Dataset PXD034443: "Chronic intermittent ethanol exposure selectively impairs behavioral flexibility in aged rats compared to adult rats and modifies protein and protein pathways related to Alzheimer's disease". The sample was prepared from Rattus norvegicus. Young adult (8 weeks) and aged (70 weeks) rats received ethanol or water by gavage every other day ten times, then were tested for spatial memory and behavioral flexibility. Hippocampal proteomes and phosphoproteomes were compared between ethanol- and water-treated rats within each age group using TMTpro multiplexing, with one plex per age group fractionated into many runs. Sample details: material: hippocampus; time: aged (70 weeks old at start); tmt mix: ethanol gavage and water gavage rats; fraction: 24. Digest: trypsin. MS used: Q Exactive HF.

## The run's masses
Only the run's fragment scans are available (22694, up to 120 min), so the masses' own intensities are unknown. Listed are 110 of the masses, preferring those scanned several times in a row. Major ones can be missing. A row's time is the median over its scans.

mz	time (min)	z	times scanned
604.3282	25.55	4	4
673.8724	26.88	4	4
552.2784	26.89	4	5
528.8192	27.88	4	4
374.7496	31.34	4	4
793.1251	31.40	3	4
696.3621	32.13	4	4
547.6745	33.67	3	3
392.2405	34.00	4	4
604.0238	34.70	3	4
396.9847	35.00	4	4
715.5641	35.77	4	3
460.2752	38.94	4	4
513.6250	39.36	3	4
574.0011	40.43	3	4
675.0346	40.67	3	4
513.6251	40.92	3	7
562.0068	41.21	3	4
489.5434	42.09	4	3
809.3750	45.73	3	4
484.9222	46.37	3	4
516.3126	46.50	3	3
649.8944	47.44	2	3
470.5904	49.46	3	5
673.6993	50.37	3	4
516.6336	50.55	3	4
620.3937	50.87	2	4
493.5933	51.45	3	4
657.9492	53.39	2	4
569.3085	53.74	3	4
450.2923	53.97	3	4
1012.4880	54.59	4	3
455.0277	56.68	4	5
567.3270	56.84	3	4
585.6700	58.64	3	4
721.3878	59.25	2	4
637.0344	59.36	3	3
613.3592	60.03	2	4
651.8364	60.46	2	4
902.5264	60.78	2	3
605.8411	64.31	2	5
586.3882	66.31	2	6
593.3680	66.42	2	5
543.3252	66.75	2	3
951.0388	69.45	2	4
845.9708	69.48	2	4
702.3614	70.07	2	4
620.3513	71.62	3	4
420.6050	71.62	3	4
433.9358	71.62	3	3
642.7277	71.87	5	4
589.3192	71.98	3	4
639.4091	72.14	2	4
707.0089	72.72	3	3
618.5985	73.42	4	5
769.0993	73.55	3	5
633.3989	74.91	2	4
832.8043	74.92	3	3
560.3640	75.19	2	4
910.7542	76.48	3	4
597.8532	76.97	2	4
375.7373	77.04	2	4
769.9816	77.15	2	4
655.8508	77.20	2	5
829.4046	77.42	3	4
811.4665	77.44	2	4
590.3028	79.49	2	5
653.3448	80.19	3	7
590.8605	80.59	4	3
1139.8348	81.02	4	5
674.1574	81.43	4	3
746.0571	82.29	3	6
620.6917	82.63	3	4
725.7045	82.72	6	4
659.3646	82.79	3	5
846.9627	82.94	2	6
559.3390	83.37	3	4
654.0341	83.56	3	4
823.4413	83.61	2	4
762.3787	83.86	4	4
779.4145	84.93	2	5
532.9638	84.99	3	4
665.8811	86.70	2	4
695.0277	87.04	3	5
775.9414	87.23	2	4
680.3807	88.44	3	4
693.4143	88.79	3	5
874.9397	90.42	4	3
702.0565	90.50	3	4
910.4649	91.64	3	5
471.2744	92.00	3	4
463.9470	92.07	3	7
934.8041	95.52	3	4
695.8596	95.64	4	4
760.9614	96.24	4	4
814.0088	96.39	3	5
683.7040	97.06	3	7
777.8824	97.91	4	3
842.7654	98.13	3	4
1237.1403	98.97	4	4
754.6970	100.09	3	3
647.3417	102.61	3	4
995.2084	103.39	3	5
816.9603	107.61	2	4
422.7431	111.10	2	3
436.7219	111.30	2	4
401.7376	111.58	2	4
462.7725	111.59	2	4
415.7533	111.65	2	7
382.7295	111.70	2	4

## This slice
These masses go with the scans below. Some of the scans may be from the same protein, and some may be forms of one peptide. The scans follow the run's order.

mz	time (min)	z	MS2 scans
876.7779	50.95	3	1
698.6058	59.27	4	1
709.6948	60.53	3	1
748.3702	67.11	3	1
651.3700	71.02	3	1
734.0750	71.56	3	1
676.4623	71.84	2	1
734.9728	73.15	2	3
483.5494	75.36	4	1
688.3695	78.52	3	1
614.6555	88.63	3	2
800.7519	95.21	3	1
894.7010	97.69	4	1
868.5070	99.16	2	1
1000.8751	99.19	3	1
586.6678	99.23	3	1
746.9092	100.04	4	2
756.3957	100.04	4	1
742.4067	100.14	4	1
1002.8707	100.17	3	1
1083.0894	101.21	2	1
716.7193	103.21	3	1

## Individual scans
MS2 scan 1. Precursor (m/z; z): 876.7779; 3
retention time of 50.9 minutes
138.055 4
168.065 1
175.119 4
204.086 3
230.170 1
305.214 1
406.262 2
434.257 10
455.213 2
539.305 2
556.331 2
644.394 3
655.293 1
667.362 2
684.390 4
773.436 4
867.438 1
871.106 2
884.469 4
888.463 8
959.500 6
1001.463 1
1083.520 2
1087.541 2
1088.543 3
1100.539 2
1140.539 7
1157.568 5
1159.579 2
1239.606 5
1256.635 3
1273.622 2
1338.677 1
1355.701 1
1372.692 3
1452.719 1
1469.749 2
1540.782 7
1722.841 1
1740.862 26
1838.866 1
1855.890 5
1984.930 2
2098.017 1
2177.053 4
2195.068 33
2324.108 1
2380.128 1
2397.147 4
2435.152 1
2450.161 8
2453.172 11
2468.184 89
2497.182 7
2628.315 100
Possible identities:
1. [TMTpro]-EPLEDAEANVVGSEAEQPQRR 99%
Peak annotations:
175.119 → y1
556.331 → y4
684.390 → y5
884.469 → y7
1100.539 → y9
1157.568 → y10
1256.635 → y11
1355.701 → y12
1469.749 → y13
1540.782 → y14
1740.862 → y16
1855.890 → y17
1984.930 → y18
2098.017 → y19
2195.068 → y20
434.257 → b1
644.394 → b3
773.436 → b4
888.463 → b5
959.500 → b6
1088.543 → b7
1159.579 → b8
1273.622 → b9
1372.692 → b10
539.305 → y4-NH3
667.362 → y5-NH3
867.438 → y7-NH3
1083.520 → y9-NH3
1140.539 → y10-NH3
1239.606 → y11-NH3
1338.677 → y12-NH3
1452.719 → y13-NH3
1722.841 → y16-H2O
1838.866 → y17-NH3
2177.053 → y20-H2O
406.262 → a1
871.106 → prec-NH3+++
2628.315 → prec
455.213 → internal PLED
655.293 → internal PLEDAE
305.214 → tag ion

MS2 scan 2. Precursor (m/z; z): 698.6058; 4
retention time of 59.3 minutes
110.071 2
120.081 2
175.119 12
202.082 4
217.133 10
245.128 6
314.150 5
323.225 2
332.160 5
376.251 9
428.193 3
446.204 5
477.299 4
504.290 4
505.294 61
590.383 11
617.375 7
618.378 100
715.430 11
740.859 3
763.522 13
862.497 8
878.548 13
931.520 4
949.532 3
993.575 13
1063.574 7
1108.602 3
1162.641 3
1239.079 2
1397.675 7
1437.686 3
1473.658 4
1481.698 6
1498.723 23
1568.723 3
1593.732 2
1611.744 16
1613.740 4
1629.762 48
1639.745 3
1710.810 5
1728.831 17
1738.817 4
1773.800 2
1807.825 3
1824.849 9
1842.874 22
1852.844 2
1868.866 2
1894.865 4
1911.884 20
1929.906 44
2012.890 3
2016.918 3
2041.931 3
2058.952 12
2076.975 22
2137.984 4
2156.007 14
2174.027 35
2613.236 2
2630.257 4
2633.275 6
Possible identities:
1. [TMTpro]-AEIPFSNVMTC[Carbamidomethyl]EDDDK[TMTpro]RR 99%
Peak annotations:
175.119 → y1
763.522 → y3
878.548 → y4
993.575 → y5
1108.602 → y6
1397.675 → y8
1498.723 → y9
1629.762 → y10
1728.831 → y11
1842.874 → y12
1929.906 → y13
2076.975 → y14
2174.027 → y15
376.251 → b1
505.294 → b2
618.378 → b3
715.430 → b4
862.497 → b5
949.532 → b6
1063.574 → b7
1162.641 → b8
1481.698 → y9-NH3
740.859 → y9-H2O++
1611.744 → y10-H2O
1710.810 → y11-H2O
1824.849 → y12-H2O
1911.884 → y13-H2O
2058.952 → y14-H2O
2156.007 → y15-H2O
931.520 → b6-H2O
477.299 → a2
590.383 → a3
202.082 → internal SN
217.133 → internal PF-CO
245.128 → internal PF
314.150 → internal PFS-H2O
332.160 → internal PFS
446.204 → internal PFSN
120.081 → imm(F)

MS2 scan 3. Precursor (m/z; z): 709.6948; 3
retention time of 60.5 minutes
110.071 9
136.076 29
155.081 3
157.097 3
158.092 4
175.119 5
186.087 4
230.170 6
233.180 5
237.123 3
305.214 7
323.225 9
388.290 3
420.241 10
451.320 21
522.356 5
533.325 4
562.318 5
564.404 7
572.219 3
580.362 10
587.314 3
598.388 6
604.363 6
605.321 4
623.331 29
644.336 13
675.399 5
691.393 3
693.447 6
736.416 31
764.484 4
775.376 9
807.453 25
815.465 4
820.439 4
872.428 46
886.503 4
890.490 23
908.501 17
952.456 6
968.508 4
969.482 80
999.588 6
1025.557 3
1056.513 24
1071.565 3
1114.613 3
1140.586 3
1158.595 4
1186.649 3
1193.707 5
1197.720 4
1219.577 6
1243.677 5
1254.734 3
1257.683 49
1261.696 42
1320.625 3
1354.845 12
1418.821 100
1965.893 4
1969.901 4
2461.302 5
Possible identities:
1. [TMTpro]-SSSGLATYSPPMGPVSER 99%
Peak annotations:
175.119 → y1
587.314 → y5
644.336 → y6
775.376 → y7
872.428 → y8
969.482 → y9
1056.513 → y10
1219.577 → y11
1320.625 → y12
623.331 → b4
736.416 → b5
807.453 → b6
908.501 → b7
1071.565 → b8
1158.595 → b9
158.092 → y1-NH3
237.123 → y4-NH3++
952.456 → y9-NH3
605.321 → b4-H2O
890.490 → b7-H2O
1140.586 → b9-H2O
155.081 → internal GP
136.076 → imm(Y)
305.214 → tag ion

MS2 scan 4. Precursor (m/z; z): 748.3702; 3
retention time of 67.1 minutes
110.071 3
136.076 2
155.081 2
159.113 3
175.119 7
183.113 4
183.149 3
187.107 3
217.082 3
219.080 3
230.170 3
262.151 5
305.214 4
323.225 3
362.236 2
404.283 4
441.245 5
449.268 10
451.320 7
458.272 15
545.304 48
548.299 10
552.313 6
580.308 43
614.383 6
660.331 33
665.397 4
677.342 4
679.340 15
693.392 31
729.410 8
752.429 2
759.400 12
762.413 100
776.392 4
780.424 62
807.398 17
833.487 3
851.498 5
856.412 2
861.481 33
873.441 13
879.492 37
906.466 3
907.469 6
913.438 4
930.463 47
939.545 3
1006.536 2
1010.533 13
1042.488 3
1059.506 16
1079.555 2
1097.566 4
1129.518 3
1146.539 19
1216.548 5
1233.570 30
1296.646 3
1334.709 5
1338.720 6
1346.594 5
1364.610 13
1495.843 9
Possible identities:
1. [TMTpro]-GSMISVMSSEGNVDSPVSR 99%
Peak annotations:
175.119 → y1
262.151 → y2
458.272 → y4
545.304 → y5
660.331 → y6
759.400 → y7
873.441 → y8
930.463 → y9
1059.506 → y10
1146.539 → y11
1233.570 → y12
1364.610 → y13
362.236 → b1
449.268 → b2
580.308 → b3
693.392 → b4
780.424 → b5
879.492 → b6
1010.533 → b7
1097.566 → b8
441.245 → y4-NH3
856.412 → y8-NH3
913.438 → y9-NH3
1042.488 → y10-NH3
1129.518 → y11-NH3
1216.548 → y12-NH3
1346.594 → y13-H2O
762.413 → b5-H2O
861.481 → b6-H2O
1079.555 → b8-H2O
552.313 → a3
665.397 → a4
752.429 → a5
851.498 → a6
159.113 → internal SV-CO
187.107 → internal SV
217.082 → internal SE
219.080 → internal SM
305.214 → tag ion

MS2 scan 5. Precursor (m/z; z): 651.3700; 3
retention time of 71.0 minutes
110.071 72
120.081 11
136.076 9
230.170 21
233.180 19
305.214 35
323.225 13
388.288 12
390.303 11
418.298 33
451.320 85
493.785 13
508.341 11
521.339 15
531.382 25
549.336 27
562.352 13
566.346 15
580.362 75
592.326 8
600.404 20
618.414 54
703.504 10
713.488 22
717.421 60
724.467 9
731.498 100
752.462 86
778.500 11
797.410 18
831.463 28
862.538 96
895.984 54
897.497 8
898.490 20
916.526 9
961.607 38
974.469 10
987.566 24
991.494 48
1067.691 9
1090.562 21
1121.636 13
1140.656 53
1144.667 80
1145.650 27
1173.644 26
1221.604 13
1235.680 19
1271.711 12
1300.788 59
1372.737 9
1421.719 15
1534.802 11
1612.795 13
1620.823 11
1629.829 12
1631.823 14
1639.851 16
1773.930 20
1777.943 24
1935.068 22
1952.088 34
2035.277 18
Possible identities:
1. [TMTpro]-LLSLMVC[Carbamidomethyl]NHEK[TMTpro] 99%
Peak annotations:
451.320 → y1
580.362 → y2
717.421 → y3
831.463 → y4
991.494 → y5
1090.562 → y6
1221.604 → y7
1421.719 → y9
1534.802 → y10
418.298 → b1
531.382 → b2
618.414 → b3
731.498 → b4
862.538 → b5
961.607 → b6
1121.636 → b7
1235.680 → b8
1372.737 → b9
562.352 → y2-H2O
974.469 → y5-NH3
600.404 → b3-H2O
713.488 → b4-H2O
390.303 → a1
703.504 → a4
1952.088 → prec
110.071 → imm(H)
305.214 → tag ion

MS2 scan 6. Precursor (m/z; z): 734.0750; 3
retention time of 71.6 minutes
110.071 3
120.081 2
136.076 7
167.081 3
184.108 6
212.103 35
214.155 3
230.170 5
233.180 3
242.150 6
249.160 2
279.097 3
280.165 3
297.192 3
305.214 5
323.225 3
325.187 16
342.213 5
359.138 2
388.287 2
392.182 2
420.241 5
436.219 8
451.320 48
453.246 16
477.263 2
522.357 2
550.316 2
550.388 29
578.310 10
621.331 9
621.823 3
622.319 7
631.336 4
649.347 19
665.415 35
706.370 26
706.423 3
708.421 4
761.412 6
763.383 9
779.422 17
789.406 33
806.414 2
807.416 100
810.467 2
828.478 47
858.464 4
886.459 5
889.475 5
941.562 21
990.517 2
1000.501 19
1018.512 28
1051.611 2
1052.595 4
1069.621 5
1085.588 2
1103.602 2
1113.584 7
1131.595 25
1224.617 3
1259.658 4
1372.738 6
Possible identities:
1. [TMTpro]-DGTAGTPNLQLYDVK[TMTpro] 99%
Peak annotations:
451.320 → y1
550.388 → y2
665.415 → y3
828.478 → y4
941.562 → y5
1069.621 → y6
420.241 → b1
477.263 → b2
578.310 → b3
649.347 → b4
706.370 → b5
807.416 → b6
1018.512 → b8
1131.595 → b9
1259.658 → b10
1372.738 → b11
810.467 → y4-H2O
1051.611 → y6-H2O
1052.595 → y6-NH3
631.336 → b4-H2O
789.406 → b6-H2O
886.459 → b7-H2O
1000.501 → b8-H2O
1113.584 → b9-H2O
550.316 → a3
779.422 → a6
990.517 → a8
1103.602 → a9
184.108 → internal PN-CO
212.103 → internal PN
214.155 → internal LQ-CO
242.150 → internal LQ
279.097 → internal YD
325.187 → internal PNL
392.182 → internal LYD
453.246 → internal PNLQ
136.076 → imm(Y)
305.214 → tag ion

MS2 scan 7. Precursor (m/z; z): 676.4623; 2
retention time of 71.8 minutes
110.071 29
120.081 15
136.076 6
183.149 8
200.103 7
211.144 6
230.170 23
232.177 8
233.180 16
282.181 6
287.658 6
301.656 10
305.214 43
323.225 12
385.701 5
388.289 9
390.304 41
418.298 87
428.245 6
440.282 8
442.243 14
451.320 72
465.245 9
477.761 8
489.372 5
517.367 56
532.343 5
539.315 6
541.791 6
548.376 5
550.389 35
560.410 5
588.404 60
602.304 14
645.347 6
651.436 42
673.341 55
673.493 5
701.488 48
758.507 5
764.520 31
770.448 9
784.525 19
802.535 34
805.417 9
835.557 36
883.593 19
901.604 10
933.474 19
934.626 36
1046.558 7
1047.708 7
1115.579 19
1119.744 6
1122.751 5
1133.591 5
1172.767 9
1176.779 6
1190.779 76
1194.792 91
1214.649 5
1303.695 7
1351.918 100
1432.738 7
Possible identities:
1. [TMTpro]-IVALTVK[TMTpro] 99%
Peak annotations:
451.320 → y1
550.389 → y2
651.436 → y3
764.520 → y4
835.557 → y5
934.626 → y6
418.298 → b1
517.367 → b2
588.404 → b3
701.488 → b4
802.535 → b5
901.604 → b6
784.525 → b5-H2O
883.593 → b6-H2O
390.304 → a1
489.372 → a2
560.410 → a3
673.493 → a4
1351.918 → prec
305.214 → tag ion

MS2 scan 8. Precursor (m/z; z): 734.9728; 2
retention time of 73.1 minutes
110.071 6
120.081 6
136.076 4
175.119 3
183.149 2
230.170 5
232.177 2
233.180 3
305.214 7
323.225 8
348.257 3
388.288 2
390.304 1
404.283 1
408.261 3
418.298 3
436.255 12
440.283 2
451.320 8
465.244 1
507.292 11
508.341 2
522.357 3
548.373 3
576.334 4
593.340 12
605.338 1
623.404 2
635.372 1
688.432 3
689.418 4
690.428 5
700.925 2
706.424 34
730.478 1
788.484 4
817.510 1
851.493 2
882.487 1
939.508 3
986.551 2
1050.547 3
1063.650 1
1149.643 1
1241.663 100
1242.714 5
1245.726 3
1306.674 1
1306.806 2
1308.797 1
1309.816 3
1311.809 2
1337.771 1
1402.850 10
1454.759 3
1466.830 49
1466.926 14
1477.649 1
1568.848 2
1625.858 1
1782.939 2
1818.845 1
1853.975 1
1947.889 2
Possible identities:
1. [TMTpro]-LILNYPK[TMTpro] 90%
Peak annotations:
451.320 → y1
548.373 → y2
418.298 → b1
390.304 → a1
136.076 → imm(Y)
305.214 → tag ion

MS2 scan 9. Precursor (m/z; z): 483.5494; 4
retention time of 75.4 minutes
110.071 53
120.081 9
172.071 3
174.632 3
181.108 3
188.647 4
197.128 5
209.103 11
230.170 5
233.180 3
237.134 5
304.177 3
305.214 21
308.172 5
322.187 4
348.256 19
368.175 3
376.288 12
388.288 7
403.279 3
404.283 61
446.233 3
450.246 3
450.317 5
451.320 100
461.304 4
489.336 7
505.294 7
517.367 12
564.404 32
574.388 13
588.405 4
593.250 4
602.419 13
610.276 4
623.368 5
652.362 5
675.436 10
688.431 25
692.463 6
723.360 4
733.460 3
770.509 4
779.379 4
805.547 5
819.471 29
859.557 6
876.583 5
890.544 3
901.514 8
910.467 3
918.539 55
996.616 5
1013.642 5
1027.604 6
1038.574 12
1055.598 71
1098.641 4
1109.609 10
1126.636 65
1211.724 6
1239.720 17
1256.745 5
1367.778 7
Possible identities:
1. [TMTpro]-VLGNMVHAIQIK[TMTpro] 99%
Peak annotations:
451.320 → y1
564.404 → y2
692.463 → y3
805.547 → y4
403.279 → y4++
876.583 → y5
1013.642 → y6
404.283 → b1
517.367 → b2
574.388 → b3
688.431 → b4
819.471 → b5
918.539 → b6
1055.598 → b7
1126.636 → b8
1239.720 → b9
1367.778 → b10
675.436 → y3-NH3
859.557 → y5-NH3
996.616 → y6-NH3
901.514 → b6-NH3
1038.574 → b7-NH3
1109.609 → b8-NH3
376.288 → a1
890.544 → a6
1027.604 → a7
1098.641 → a8
1211.724 → a9
172.071 → internal GN
181.108 → internal HA-CO
209.103 → internal HA
237.134 → internal VH
308.172 → internal VHA
322.187 → internal HAI
368.175 → internal MVH
450.246 → internal HAIQ
110.071 → imm(H)
305.214 → tag ion

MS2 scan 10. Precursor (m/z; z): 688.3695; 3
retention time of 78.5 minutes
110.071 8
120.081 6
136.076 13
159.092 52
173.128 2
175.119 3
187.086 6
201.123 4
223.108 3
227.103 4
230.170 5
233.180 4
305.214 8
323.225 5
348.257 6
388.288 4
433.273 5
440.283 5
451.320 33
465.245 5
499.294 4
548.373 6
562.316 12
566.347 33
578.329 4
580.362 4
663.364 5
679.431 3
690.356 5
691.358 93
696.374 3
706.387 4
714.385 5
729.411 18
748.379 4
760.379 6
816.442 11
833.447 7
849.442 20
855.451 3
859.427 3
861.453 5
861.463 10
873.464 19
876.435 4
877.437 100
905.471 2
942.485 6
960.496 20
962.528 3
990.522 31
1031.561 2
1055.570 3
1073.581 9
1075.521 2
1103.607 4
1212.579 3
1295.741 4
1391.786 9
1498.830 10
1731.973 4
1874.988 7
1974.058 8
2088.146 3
Possible identities:
1. [TMTpro]-GAEEWILSGSYDK[TMTpro] 99%
Peak annotations:
451.320 → y1
566.347 → y2
729.411 → y3
816.442 → y4
873.464 → y5
960.496 → y6
1073.581 → y7
433.273 → b2
562.316 → b3
691.358 → b4
877.437 → b5
990.522 → b6
1103.607 → b7
855.451 → y5-H2O
942.485 → y6-H2O
1055.570 → y7-H2O
859.427 → b5-H2O
663.364 → a4
849.442 → a5
962.528 → a6
173.128 → internal LS-CO
201.123 → internal LS
136.076 → imm(Y)
159.092 → imm(W)
305.214 → tag ion

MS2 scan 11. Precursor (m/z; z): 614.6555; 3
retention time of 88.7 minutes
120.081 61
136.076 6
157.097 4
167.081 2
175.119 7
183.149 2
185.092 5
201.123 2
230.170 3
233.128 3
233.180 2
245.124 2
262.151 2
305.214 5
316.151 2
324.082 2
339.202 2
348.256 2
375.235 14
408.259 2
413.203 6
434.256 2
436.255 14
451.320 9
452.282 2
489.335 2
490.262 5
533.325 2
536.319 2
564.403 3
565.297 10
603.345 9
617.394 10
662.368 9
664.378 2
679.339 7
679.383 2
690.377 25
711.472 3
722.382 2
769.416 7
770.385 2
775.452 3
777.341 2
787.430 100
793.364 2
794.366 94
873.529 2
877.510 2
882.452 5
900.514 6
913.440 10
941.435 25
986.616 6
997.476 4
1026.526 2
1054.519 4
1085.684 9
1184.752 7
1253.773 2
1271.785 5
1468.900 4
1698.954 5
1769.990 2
Possible identities:
1. [TMTpro]-MENDFLPSLDLSR at M+1 99%
Peak annotations:
175.119 → y1
262.151 → y2
375.235 → y3
490.262 → y4
603.345 → y5
690.377 → y6
787.430 → y7
900.514 → y8
436.255 → b1
565.297 → b2
679.339 → b3
794.366 → b4
941.435 → b5
1054.519 → b6
245.124 → y2-NH3
769.416 → y7-H2O
777.341 → b4-NH3
408.259 → a1
913.440 → a5
1026.526 → a6
157.097 → internal PS-CO
167.081 → internal PS-H2O
185.092 → internal PS
201.123 → internal SL
316.151 → internal SLD
413.203 → internal PSLD
120.081 → imm(F)
305.214 → tag ion

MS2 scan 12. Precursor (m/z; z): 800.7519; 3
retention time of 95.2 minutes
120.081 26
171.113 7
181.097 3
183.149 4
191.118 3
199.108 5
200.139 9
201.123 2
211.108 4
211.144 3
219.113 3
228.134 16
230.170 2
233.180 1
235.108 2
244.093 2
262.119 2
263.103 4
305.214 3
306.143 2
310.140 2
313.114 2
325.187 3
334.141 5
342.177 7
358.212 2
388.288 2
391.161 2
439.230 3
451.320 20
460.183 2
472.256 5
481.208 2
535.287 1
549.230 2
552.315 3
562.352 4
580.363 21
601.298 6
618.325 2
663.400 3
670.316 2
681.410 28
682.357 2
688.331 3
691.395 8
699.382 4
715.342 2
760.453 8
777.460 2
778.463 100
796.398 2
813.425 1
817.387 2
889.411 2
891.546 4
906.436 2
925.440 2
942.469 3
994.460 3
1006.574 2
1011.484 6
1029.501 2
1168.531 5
Possible identities:
1. NLNPIFNESFAFDIPTEK[TMTpro] 99%
Peak annotations:
451.320 → y1
580.363 → y2
681.410 → y3
778.463 → y4
891.546 → y5
1006.574 → y6
228.134 → b2
342.177 → b3
439.230 → b4
552.315 → b5
699.382 → b6
813.425 → b7
942.469 → b8
1029.501 → b9
562.352 → y2-H2O
663.400 → y3-H2O
760.453 → y4-H2O
211.108 → b2-NH3
535.287 → b5-NH3
682.357 → b6-NH3
796.398 → b7-NH3
925.440 → b8-NH3
1011.484 → b9-H2O
200.139 → a2
171.113 → internal PT-CO
181.097 → internal PT-H2O
183.149 → internal PI-CO
191.118 → internal FA-CO
199.108 → internal PT
211.144 → internal PI
219.113 → internal FA
235.108 → internal SF
244.093 → internal NE
262.119 → internal FN
263.103 → internal FD
306.143 → internal SFA
325.187 → internal LNP
334.141 → internal AFD
358.212 → internal PIF
391.161 → internal FNE
472.256 → internal NPIF
481.208 → internal FAFD
601.298 → internal PIFNE
688.331 → internal PIFNES
120.081 → imm(F)
305.214 → tag ion

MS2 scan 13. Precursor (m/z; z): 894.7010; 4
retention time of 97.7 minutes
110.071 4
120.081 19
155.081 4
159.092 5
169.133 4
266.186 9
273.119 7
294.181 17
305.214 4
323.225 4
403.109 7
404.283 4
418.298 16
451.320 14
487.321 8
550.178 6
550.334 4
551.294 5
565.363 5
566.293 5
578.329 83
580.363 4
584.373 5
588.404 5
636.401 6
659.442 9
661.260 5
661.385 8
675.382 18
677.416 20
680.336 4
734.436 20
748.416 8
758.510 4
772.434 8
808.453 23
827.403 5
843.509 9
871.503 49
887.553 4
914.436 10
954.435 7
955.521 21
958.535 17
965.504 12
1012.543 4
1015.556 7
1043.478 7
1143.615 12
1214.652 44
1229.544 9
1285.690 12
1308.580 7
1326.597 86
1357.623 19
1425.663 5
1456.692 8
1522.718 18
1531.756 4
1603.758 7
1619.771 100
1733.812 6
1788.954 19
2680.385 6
Possible identities:
1. [TMTpro]-LC[Carbamidomethyl]PPVSGQAAMDIVVNPPVPGEESFEQFTR 99%
Peak annotations:
551.294 → y4
680.336 → y5
827.403 → y6
914.436 → y7
1043.478 → y8
1229.544 → y10
1326.597 → y11
1425.663 → y12
1522.718 → y13
1619.771 → y14
1733.812 → y15
418.298 → b1
578.329 → b2
675.382 → b3
772.434 → b4
871.503 → b5
958.535 → b6
1015.556 → b7
1143.615 → b8
1214.652 → b9
1285.690 → b10
1531.756 → b12
1308.580 → y11-H2O
550.334 → a2
843.509 → a5
155.081 → internal PG
273.119 → internal SGQ
294.181 → internal PPV
566.293 → internal PPVSGQ
120.081 → imm(F)
305.214 → tag ion

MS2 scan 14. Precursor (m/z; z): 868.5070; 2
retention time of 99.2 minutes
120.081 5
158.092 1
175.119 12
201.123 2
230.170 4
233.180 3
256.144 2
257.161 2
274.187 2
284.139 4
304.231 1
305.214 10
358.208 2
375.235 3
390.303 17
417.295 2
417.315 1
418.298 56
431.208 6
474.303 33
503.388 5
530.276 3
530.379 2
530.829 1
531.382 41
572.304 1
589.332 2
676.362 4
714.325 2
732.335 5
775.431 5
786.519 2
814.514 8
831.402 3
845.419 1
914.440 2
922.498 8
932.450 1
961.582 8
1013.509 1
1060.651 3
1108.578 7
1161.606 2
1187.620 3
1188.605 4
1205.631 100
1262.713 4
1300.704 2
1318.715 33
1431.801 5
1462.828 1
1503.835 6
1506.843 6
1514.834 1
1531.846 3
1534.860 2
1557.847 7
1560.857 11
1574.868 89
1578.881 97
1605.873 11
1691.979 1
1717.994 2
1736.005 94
Possible identities:
1. [TMTpro]-IIPWFVSDVTVR 99%
Peak annotations:
175.119 → y1
274.187 → y2
375.235 → y3
474.303 → y4
589.332 → y5
676.362 → y6
775.431 → y7
922.498 → y8
1108.578 → y9
1205.631 → y10
1318.715 → y11
418.298 → b1
531.382 → b2
814.514 → b4
961.582 → b5
1060.651 → b6
1262.713 → b8
1462.828 → b10
158.092 → y1-NH3
257.161 → y2-NH3
358.208 → y3-NH3
572.304 → y5-NH3
1187.620 → y10-H2O
1188.605 → y10-NH3
1300.704 → y11-H2O
390.303 → a1
503.388 → a2
786.519 → a4
1736.005 → prec
201.123 → internal VT
256.144 → internal PW-CO
284.139 → internal PW
431.208 → internal PWF
530.276 → internal PWFV
732.335 → internal PWFVSD
120.081 → imm(F)
305.214 → tag ion

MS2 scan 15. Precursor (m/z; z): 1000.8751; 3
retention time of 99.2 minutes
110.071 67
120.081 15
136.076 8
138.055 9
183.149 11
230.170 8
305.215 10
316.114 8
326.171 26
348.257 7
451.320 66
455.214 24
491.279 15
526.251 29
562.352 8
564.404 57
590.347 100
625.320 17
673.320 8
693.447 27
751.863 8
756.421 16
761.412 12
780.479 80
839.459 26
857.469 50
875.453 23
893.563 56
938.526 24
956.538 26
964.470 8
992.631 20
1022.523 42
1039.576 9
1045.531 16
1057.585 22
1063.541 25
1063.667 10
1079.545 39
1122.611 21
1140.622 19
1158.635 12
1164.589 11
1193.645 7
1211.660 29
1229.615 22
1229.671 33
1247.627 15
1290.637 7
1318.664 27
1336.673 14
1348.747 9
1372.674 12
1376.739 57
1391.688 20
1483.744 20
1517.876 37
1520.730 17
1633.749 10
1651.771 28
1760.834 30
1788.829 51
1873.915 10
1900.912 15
Possible identities:
1. [TMTpro]-GEVP[Oxidation]C[Carbamidomethyl]TVTTAFPLDEAVLSELK[TMTpro] 75%
Peak annotations:
451.320 → y1
564.404 → y2
693.447 → y3
780.479 → y4
893.563 → y5
992.631 → y6
1063.667 → y7
1517.876 → y11
491.279 → b2
590.347 → b3
964.470 → b6
1063.541 → b7
1164.589 → b8
1336.673 → b10
1483.744 → b11
1045.531 → b7-H2O
1247.627 → b9-H2O
1318.664 → b10-H2O
562.352 → a3
316.114 → internal DEA
326.171 → internal PLD
455.214 → internal PLDE
526.251 → internal PLDEA
625.320 → internal PLDEAV
120.081 → imm(F)
305.215 → tag ion

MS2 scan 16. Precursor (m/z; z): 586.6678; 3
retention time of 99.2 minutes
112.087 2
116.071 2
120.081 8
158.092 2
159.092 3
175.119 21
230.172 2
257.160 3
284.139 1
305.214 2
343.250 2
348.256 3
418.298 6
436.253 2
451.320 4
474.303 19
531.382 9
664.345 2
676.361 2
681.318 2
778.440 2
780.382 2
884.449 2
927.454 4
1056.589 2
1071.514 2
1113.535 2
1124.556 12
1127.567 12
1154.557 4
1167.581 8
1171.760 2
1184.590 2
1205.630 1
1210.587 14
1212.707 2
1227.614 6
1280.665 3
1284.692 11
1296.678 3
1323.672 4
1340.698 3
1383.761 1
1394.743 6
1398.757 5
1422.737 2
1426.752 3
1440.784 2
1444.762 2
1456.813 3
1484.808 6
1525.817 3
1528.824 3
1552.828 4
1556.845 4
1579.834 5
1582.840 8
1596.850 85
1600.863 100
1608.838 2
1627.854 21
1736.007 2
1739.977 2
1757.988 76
Relative to scan 14, this peptide measures about 21.98 Da heavier. Shared peaks include that scan's b1, b2, y1 and y4. Shifted by that mass: scan 14's b8 to 1284.692, b10 to 1484.808, y10 to 1227.614, y11 to 1340.698.
Possible identities:
1. [TMTpro]-IIPWFVSDVTVR with a sodium ion in place of a proton (+21.982 Da) (unlocalised) 90%
Peak annotations:
175.119 → y1
474.303 → y4
1227.614 → y10
1340.698 → y11
418.298 → b1
531.382 → b2
1284.692 → b8
1383.761 → b9
1484.808 → b10
158.092 → y1-NH3
257.160 → y2-NH3
681.318 → y6-NH3
780.382 → y7-NH3
927.454 → y8-NH3
1113.535 → y9-NH3
1210.587 → y10-NH3
1323.672 → y11-NH3
1456.813 → a10
1757.988 → prec
112.087 → imm(R-NH3)
120.081 → imm(F)
159.092 → imm(W)
305.214 → tag ion

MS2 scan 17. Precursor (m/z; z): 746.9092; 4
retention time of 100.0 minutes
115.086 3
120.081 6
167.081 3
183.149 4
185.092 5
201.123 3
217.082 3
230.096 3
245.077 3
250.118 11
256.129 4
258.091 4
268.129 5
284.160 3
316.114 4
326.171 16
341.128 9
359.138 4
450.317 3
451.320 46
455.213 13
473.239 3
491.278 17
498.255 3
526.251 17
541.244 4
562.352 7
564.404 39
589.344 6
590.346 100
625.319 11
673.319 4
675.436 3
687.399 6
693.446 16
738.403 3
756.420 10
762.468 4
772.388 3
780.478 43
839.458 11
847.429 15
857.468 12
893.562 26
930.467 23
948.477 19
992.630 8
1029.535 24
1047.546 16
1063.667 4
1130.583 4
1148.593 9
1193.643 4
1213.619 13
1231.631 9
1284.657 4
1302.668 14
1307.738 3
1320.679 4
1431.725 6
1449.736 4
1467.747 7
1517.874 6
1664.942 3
Possible identities:
1. [TMTpro]-GEVPC[Carbamidomethyl]TVTTAFPLDEAVLSELK[TMTpro] 99%
Peak annotations:
451.320 → y1
564.404 → y2
693.446 → y3
780.478 → y4
893.562 → y5
992.630 → y6
1063.667 → y7
1307.738 → y9
1517.874 → y11
1664.942 → y12
491.278 → b2
590.346 → b3
687.399 → b4
847.429 → b5
948.477 → b6
1047.546 → b7
1148.593 → b8
1320.679 → b10
1467.747 → b11
675.436 → y3-H2O
762.468 → y4-H2O
930.467 → b6-H2O
1029.535 → b7-H2O
1130.583 → b8-H2O
1231.631 → b9-H2O
1302.668 → b10-H2O
1449.736 → b11-H2O
562.352 → a3
201.123 → internal TV
217.082 → internal SE
230.096 → internal PC[Carbamidomethyl]-CO
245.077 → internal DE
258.091 → internal PC[Carbamidomethyl]
316.114 → internal DEA
326.171 → internal EVP
341.128 → internal PC[Carbamidomethyl]T-H2O
359.138 → internal PC[Carbamidomethyl]T
455.213 → internal PLDE
473.239 → internal FPLD
526.251 → internal PLDEA
625.319 → internal PLDEAV
120.081 → imm(F)

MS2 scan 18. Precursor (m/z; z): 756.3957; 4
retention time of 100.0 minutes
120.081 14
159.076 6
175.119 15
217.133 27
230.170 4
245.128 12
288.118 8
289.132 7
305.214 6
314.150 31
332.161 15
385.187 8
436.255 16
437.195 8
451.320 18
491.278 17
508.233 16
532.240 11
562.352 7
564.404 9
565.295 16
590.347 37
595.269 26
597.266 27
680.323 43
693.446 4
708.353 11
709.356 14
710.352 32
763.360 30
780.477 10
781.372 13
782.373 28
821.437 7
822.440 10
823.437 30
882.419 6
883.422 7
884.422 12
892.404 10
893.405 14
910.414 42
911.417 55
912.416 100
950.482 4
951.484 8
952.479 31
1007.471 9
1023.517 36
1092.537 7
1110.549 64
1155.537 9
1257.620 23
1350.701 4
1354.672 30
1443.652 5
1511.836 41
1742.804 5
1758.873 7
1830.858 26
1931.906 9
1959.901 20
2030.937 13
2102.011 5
Possible identities:
1. [TMTpro]-GEVPC[Carbamidomethyl]TVTTAFPLDEAVLSELK[TMTpro] plus a calcium ion in place of two protons (+37.947 Da), site not determined 40%
Peak annotations:
451.320 → y1
564.404 → y2
693.446 → y3
780.477 → y4
491.278 → b2
590.347 → b3
1830.858 → b14
1959.901 → b15
2030.937 → b16
562.352 → a3
1931.906 → a15
120.081 → imm(F)
305.214 → tag ion

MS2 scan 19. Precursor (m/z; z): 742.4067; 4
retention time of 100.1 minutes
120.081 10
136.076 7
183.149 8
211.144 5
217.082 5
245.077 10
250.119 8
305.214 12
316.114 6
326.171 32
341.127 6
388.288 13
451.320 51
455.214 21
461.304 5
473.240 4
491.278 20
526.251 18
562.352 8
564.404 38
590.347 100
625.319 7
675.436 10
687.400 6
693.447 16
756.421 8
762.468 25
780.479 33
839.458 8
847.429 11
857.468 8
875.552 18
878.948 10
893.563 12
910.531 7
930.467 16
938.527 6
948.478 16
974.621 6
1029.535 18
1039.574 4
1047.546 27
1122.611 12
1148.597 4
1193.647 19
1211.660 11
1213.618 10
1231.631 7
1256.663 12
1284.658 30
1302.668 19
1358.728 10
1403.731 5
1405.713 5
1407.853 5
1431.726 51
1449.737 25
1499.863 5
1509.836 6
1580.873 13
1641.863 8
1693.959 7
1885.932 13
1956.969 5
Relative to scan 17, this peptide measures about 18.01 Da lighter. Shared peaks include that scan's b6, b7, b8, y1, y2, y3, y4 and y5. Moved by the same mass: that scan's b10 to 1302.668, b11 to 1449.737.
Possible identities:
1. [TMTpro]-GEVPC[Carbamidomethyl]TVTT[Dehydrated]AFPLDEAVLSELK[TMTpro] 80%
2. [TMTpro]-GEVPC[Carbamidomethyl]TVT[Dehydrated]TAFPLDEAVLSELK[TMTpro] 5%
These differ only in where the modification sits.
Peak annotations, taking the likeliest candidate:
451.320 → y1
564.404 → y2
693.447 → y3
780.479 → y4
893.563 → y5
491.278 → b2
590.347 → b3
687.400 → b4
847.429 → b5
948.478 → b6
1047.546 → b7
1148.597 → b8
1231.631 → b9
1302.668 → b10
1449.737 → b11
675.436 → y3-H2O
762.468 → y4-H2O
875.552 → y5-H2O
974.621 → y6-H2O
1499.863 → y11-H2O
930.467 → b6-H2O
1029.535 → b7-H2O
1213.618 → b9-H2O
1284.658 → b10-H2O
1431.726 → b11-H2O
1641.863 → b13-H2O
1885.932 → b15-H2O
1956.969 → b16-H2O
562.352 → a3
183.149 → internal PL-CO
211.144 → internal PL
217.082 → internal SE
245.077 → internal DE
316.114 → internal DEA
326.171 → internal EVP
455.214 → internal PLDE
473.240 → internal FPLD
526.251 → internal PLDEA
625.319 → internal PLDEAV
120.081 → imm(F)
305.214 → tag ion

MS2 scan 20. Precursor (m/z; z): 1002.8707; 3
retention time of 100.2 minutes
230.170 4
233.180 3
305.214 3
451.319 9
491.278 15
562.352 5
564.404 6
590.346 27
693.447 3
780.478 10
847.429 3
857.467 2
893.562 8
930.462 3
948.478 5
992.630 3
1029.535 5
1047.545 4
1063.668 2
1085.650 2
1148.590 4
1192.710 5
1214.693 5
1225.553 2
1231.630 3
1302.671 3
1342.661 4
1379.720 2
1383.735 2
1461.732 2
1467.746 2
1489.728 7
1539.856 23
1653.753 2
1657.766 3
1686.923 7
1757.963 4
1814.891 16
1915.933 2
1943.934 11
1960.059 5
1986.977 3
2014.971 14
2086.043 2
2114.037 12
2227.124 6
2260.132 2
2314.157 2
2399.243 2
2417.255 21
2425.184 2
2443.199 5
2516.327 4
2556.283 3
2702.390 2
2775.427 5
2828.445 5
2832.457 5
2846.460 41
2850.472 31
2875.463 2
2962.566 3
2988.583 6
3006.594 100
Relative to scan 17, this peptide measures about 21.98 Da heavier. Shared peaks include scan 17's b11, y1, y2, y3, y4, y5, y6 and y7. Moved by the same mass: that scan's y11 to 1539.856, y12 to 1686.923.
Possible identities:
1. [TMTpro]-GEVPC[Carbamidomethyl]TVTTAFPLDEAVLSELK[TMTpro] + a sodium ion in place of a proton (+21.982 Da) (site open) 90%
Peak annotations:
451.319 → y1
564.404 → y2
693.447 → y3
780.478 → y4
893.562 → y5
992.630 → y6
1063.668 → y7
1192.710 → y8
1539.856 → y11
1686.923 → y12
1757.963 → y13
1960.059 → y15
2417.255 → y19
2516.327 → y20
491.278 → b2
590.346 → b3
847.429 → b5
948.478 → b6
1047.545 → b7
1148.590 → b8
1467.746 → b11
1814.891 → b14
1943.934 → b15
2014.971 → b16
2114.037 → b17
2227.124 → b18
2314.157 → b19
2443.199 → b20
2556.283 → b21
2399.243 → y19-H2O
930.462 → b6-H2O
1029.535 → b7-H2O
1231.630 → b9-H2O
1302.671 → b10-H2O
2425.184 → b20-H2O
562.352 → a3
1915.933 → a15
1986.977 → a16
2086.043 → a17
3006.594 → prec
305.214 → tag ion

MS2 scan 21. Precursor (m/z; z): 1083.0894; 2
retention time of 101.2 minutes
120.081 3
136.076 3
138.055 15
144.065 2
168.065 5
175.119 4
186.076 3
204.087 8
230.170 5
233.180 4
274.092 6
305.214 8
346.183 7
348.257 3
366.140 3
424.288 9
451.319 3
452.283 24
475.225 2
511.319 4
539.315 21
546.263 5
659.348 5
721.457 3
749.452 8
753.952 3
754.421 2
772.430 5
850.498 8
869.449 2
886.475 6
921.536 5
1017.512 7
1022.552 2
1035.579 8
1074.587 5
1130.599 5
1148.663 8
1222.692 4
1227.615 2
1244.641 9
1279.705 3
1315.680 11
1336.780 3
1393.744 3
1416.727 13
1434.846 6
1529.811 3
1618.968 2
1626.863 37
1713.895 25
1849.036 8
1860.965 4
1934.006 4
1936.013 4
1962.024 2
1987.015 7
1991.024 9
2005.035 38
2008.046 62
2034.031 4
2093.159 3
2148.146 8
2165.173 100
Possible identities:
1. [TMTpro]-FSPLTANLMNLLAENGR 99%
Peak annotations:
175.119 → y1
346.183 → y3
475.225 → y4
546.263 → y5
659.348 → y6
772.430 → y7
886.475 → y8
1017.512 → y9
1130.599 → y10
1244.641 → y11
1315.680 → y12
1416.727 → y13
1529.811 → y14
1626.863 → y15
1713.895 → y16
452.283 → b1
539.315 → b2
749.452 → b4
850.498 → b5
921.536 → b6
1035.579 → b7
1148.663 → b8
1279.705 → b9
1393.744 → b10
754.421 → y7-H2O
869.449 → y8-NH3
1227.615 → y11-NH3
424.288 → a1
511.319 → a2
721.457 → a4
2165.173 → prec
120.081 → imm(F)
305.214 → tag ion

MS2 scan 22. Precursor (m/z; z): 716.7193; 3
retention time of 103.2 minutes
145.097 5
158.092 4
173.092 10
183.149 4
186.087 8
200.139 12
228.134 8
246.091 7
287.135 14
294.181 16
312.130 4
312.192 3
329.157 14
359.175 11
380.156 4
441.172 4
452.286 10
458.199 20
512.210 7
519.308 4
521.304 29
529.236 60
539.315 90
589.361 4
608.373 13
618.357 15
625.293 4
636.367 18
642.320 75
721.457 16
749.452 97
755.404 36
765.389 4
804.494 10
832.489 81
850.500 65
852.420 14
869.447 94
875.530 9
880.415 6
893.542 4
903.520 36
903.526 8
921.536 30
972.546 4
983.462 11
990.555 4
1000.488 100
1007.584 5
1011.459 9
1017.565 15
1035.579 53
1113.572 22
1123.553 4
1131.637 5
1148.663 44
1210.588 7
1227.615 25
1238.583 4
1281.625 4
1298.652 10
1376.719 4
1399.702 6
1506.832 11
Compared with scan 21, this peptide measures about 17.03 Da lighter. The peaks in common include scan 21's b1, b2, b4, b5, b6, b7 and b8. Moved by the same mass: that scan's y3 to 329.157, y4 to 458.199, y5 to 529.236, y6 to 642.320, y7 to 755.404.
Possible identities:
1. [TMTpro]-FSPLTANLMNLLAEN[Ammonia-loss]GR 70%
Peak annotations:
329.157 → y3
458.199 → y4
529.236 → y5
642.320 → y6
755.404 → y7
869.447 → y8
1000.488 → y9
1113.572 → y10
1227.615 → y11
1298.652 → y12
1399.702 → y13
452.286 → b1
539.315 → b2
636.367 → b3
749.452 → b4
850.500 → b5
921.536 → b6
1035.579 → b7
1148.663 → b8
1506.832 → b11
158.092 → y1-NH3
312.130 → y3-NH3
441.172 → y4-NH3
512.210 → y5-NH3
625.293 → y6-NH3
852.420 → y8-NH3
983.462 → y9-NH3
1210.588 → y11-NH3
1281.625 → y12-NH3
521.304 → b2-H2O
618.357 → b3-H2O
832.489 → b5-H2O
903.526 → b6-H2O
1017.565 → b7-H2O
1131.637 → b8-NH3
1376.719 → b10-NH3
608.373 → a3
721.457 → a4
893.542 → a6
1007.584 → a7
145.097 → internal TA-CO
173.092 → internal TA
186.087 → internal AN
200.139 → internal NL-CO
228.134 → internal NL
246.091 → internal MN
287.135 → internal TAN
294.181 → internal PLT-H2O
312.192 → internal PLT
359.175 → internal NLM

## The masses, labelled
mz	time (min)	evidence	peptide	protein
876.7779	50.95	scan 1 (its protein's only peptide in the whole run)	[TMTpro]-EPLEDAEANVVGSEAEQPQRR	Ppp1r9a (rests on one peptide)
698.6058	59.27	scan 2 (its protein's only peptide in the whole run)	[TMTpro]-AEIPFSNVMTC[Carbamidomethyl]EDDDK[TMTpro]RR	Adcy1 (rests on one peptide)
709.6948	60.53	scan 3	[TMTpro]-SSSGLATYSPPMGPVSER	Nf1
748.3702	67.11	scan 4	[TMTpro]-GSMISVMSSEGNVDSPVSR	Nf1
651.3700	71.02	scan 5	[TMTpro]-LLSLMVC[Carbamidomethyl]NHEK[TMTpro]	Nf1
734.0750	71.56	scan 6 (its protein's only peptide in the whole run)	[TMTpro]-DGTAGTPNLQLYDVK[TMTpro]	Eif2a (rests on one peptide)
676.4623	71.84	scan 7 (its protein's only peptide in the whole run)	[TMTpro]-IVALTVK[TMTpro]	Mrps15 (rests on one peptide)
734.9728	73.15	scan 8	[TMTpro]-LILNYPK[TMTpro]	Nf1
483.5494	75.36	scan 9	[TMTpro]-VLGNMVHAIQIK[TMTpro]	Nf1
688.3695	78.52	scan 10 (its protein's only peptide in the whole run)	[TMTpro]-GAEEWILSGSYDK[TMTpro]	Wdr12 (rests on one peptide)
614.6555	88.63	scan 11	[TMTpro]-MENDFLPSLDLSR at M+1	Ocrl
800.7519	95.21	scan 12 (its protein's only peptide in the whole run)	NLNPIFNESFAFDIPTEK[TMTpro]	Syt7 (or a close relative) (rests on one peptide)
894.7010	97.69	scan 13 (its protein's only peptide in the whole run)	[TMTpro]-LC[Carbamidomethyl]PPVSGQAAMDIVVNPPVPGEESFEQFTR	Gpt2 (rests on one peptide)
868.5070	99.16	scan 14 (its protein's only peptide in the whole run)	[TMTpro]-IIPWFVSDVTVR	Armt1 (rests on one peptide)
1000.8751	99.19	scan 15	[TMTpro]-GEVP[Oxidation]C[Carbamidomethyl]TVTTAFPLDEAVLSELK[TMTpro] (uncertain)	Atp5po, if the peptide is right
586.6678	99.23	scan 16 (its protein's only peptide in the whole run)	[TMTpro]-IIPWFVSDVTVR + a sodium ion in place of a proton (+21.982 Da) (site open)	Armt1 (rests on one peptide)
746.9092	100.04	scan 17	[TMTpro]-GEVPC[Carbamidomethyl]TVTTAFPLDEAVLSELK[TMTpro]	Atp5po
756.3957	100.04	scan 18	[TMTpro]-GEVPC[Carbamidomethyl]TVTTAFPLDEAVLSELK[TMTpro] plus a calcium ion in place of two protons (+37.947 Da), site not determined (only a guess)	Atp5po, if the peptide is right
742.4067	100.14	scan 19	[TMTpro]-GEVPC[Carbamidomethyl]TVTT[Dehydrated]AFPLDEAVLSELK[TMTpro] (site uncertain)	Atp5po
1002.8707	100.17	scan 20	[TMTpro]-GEVPC[Carbamidomethyl]TVTTAFPLDEAVLSELK[TMTpro] and a sodium ion in place of a proton (+21.982 Da), position not fixed by the fragments	Atp5po
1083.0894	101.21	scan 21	[TMTpro]-FSPLTANLMNLLAENGR	Atp5po
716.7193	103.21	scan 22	[TMTpro]-FSPLTANLMNLLAEN[Ammonia-loss]GR (uncertain)	Atp5po, if the peptide is right

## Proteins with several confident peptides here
- Scans 3, 4, 5, 8 and 9: 5 peptides of Neurofibromin (Nf1, P97526). These scans cover residues 792-798, 858-875, 877-895, 900-910 and 1003-1014 of its 2820 residues.
- Scans 17, 19, 20 and 21: 2 peptides of ATP synthase peripheral stalk subunit OSCP, mitochondrial (Atp5po, Q06647). These scans cover residues 101-117 and 137-158 of its 213 residues. Scans 15, 18 and 22 may belong here too.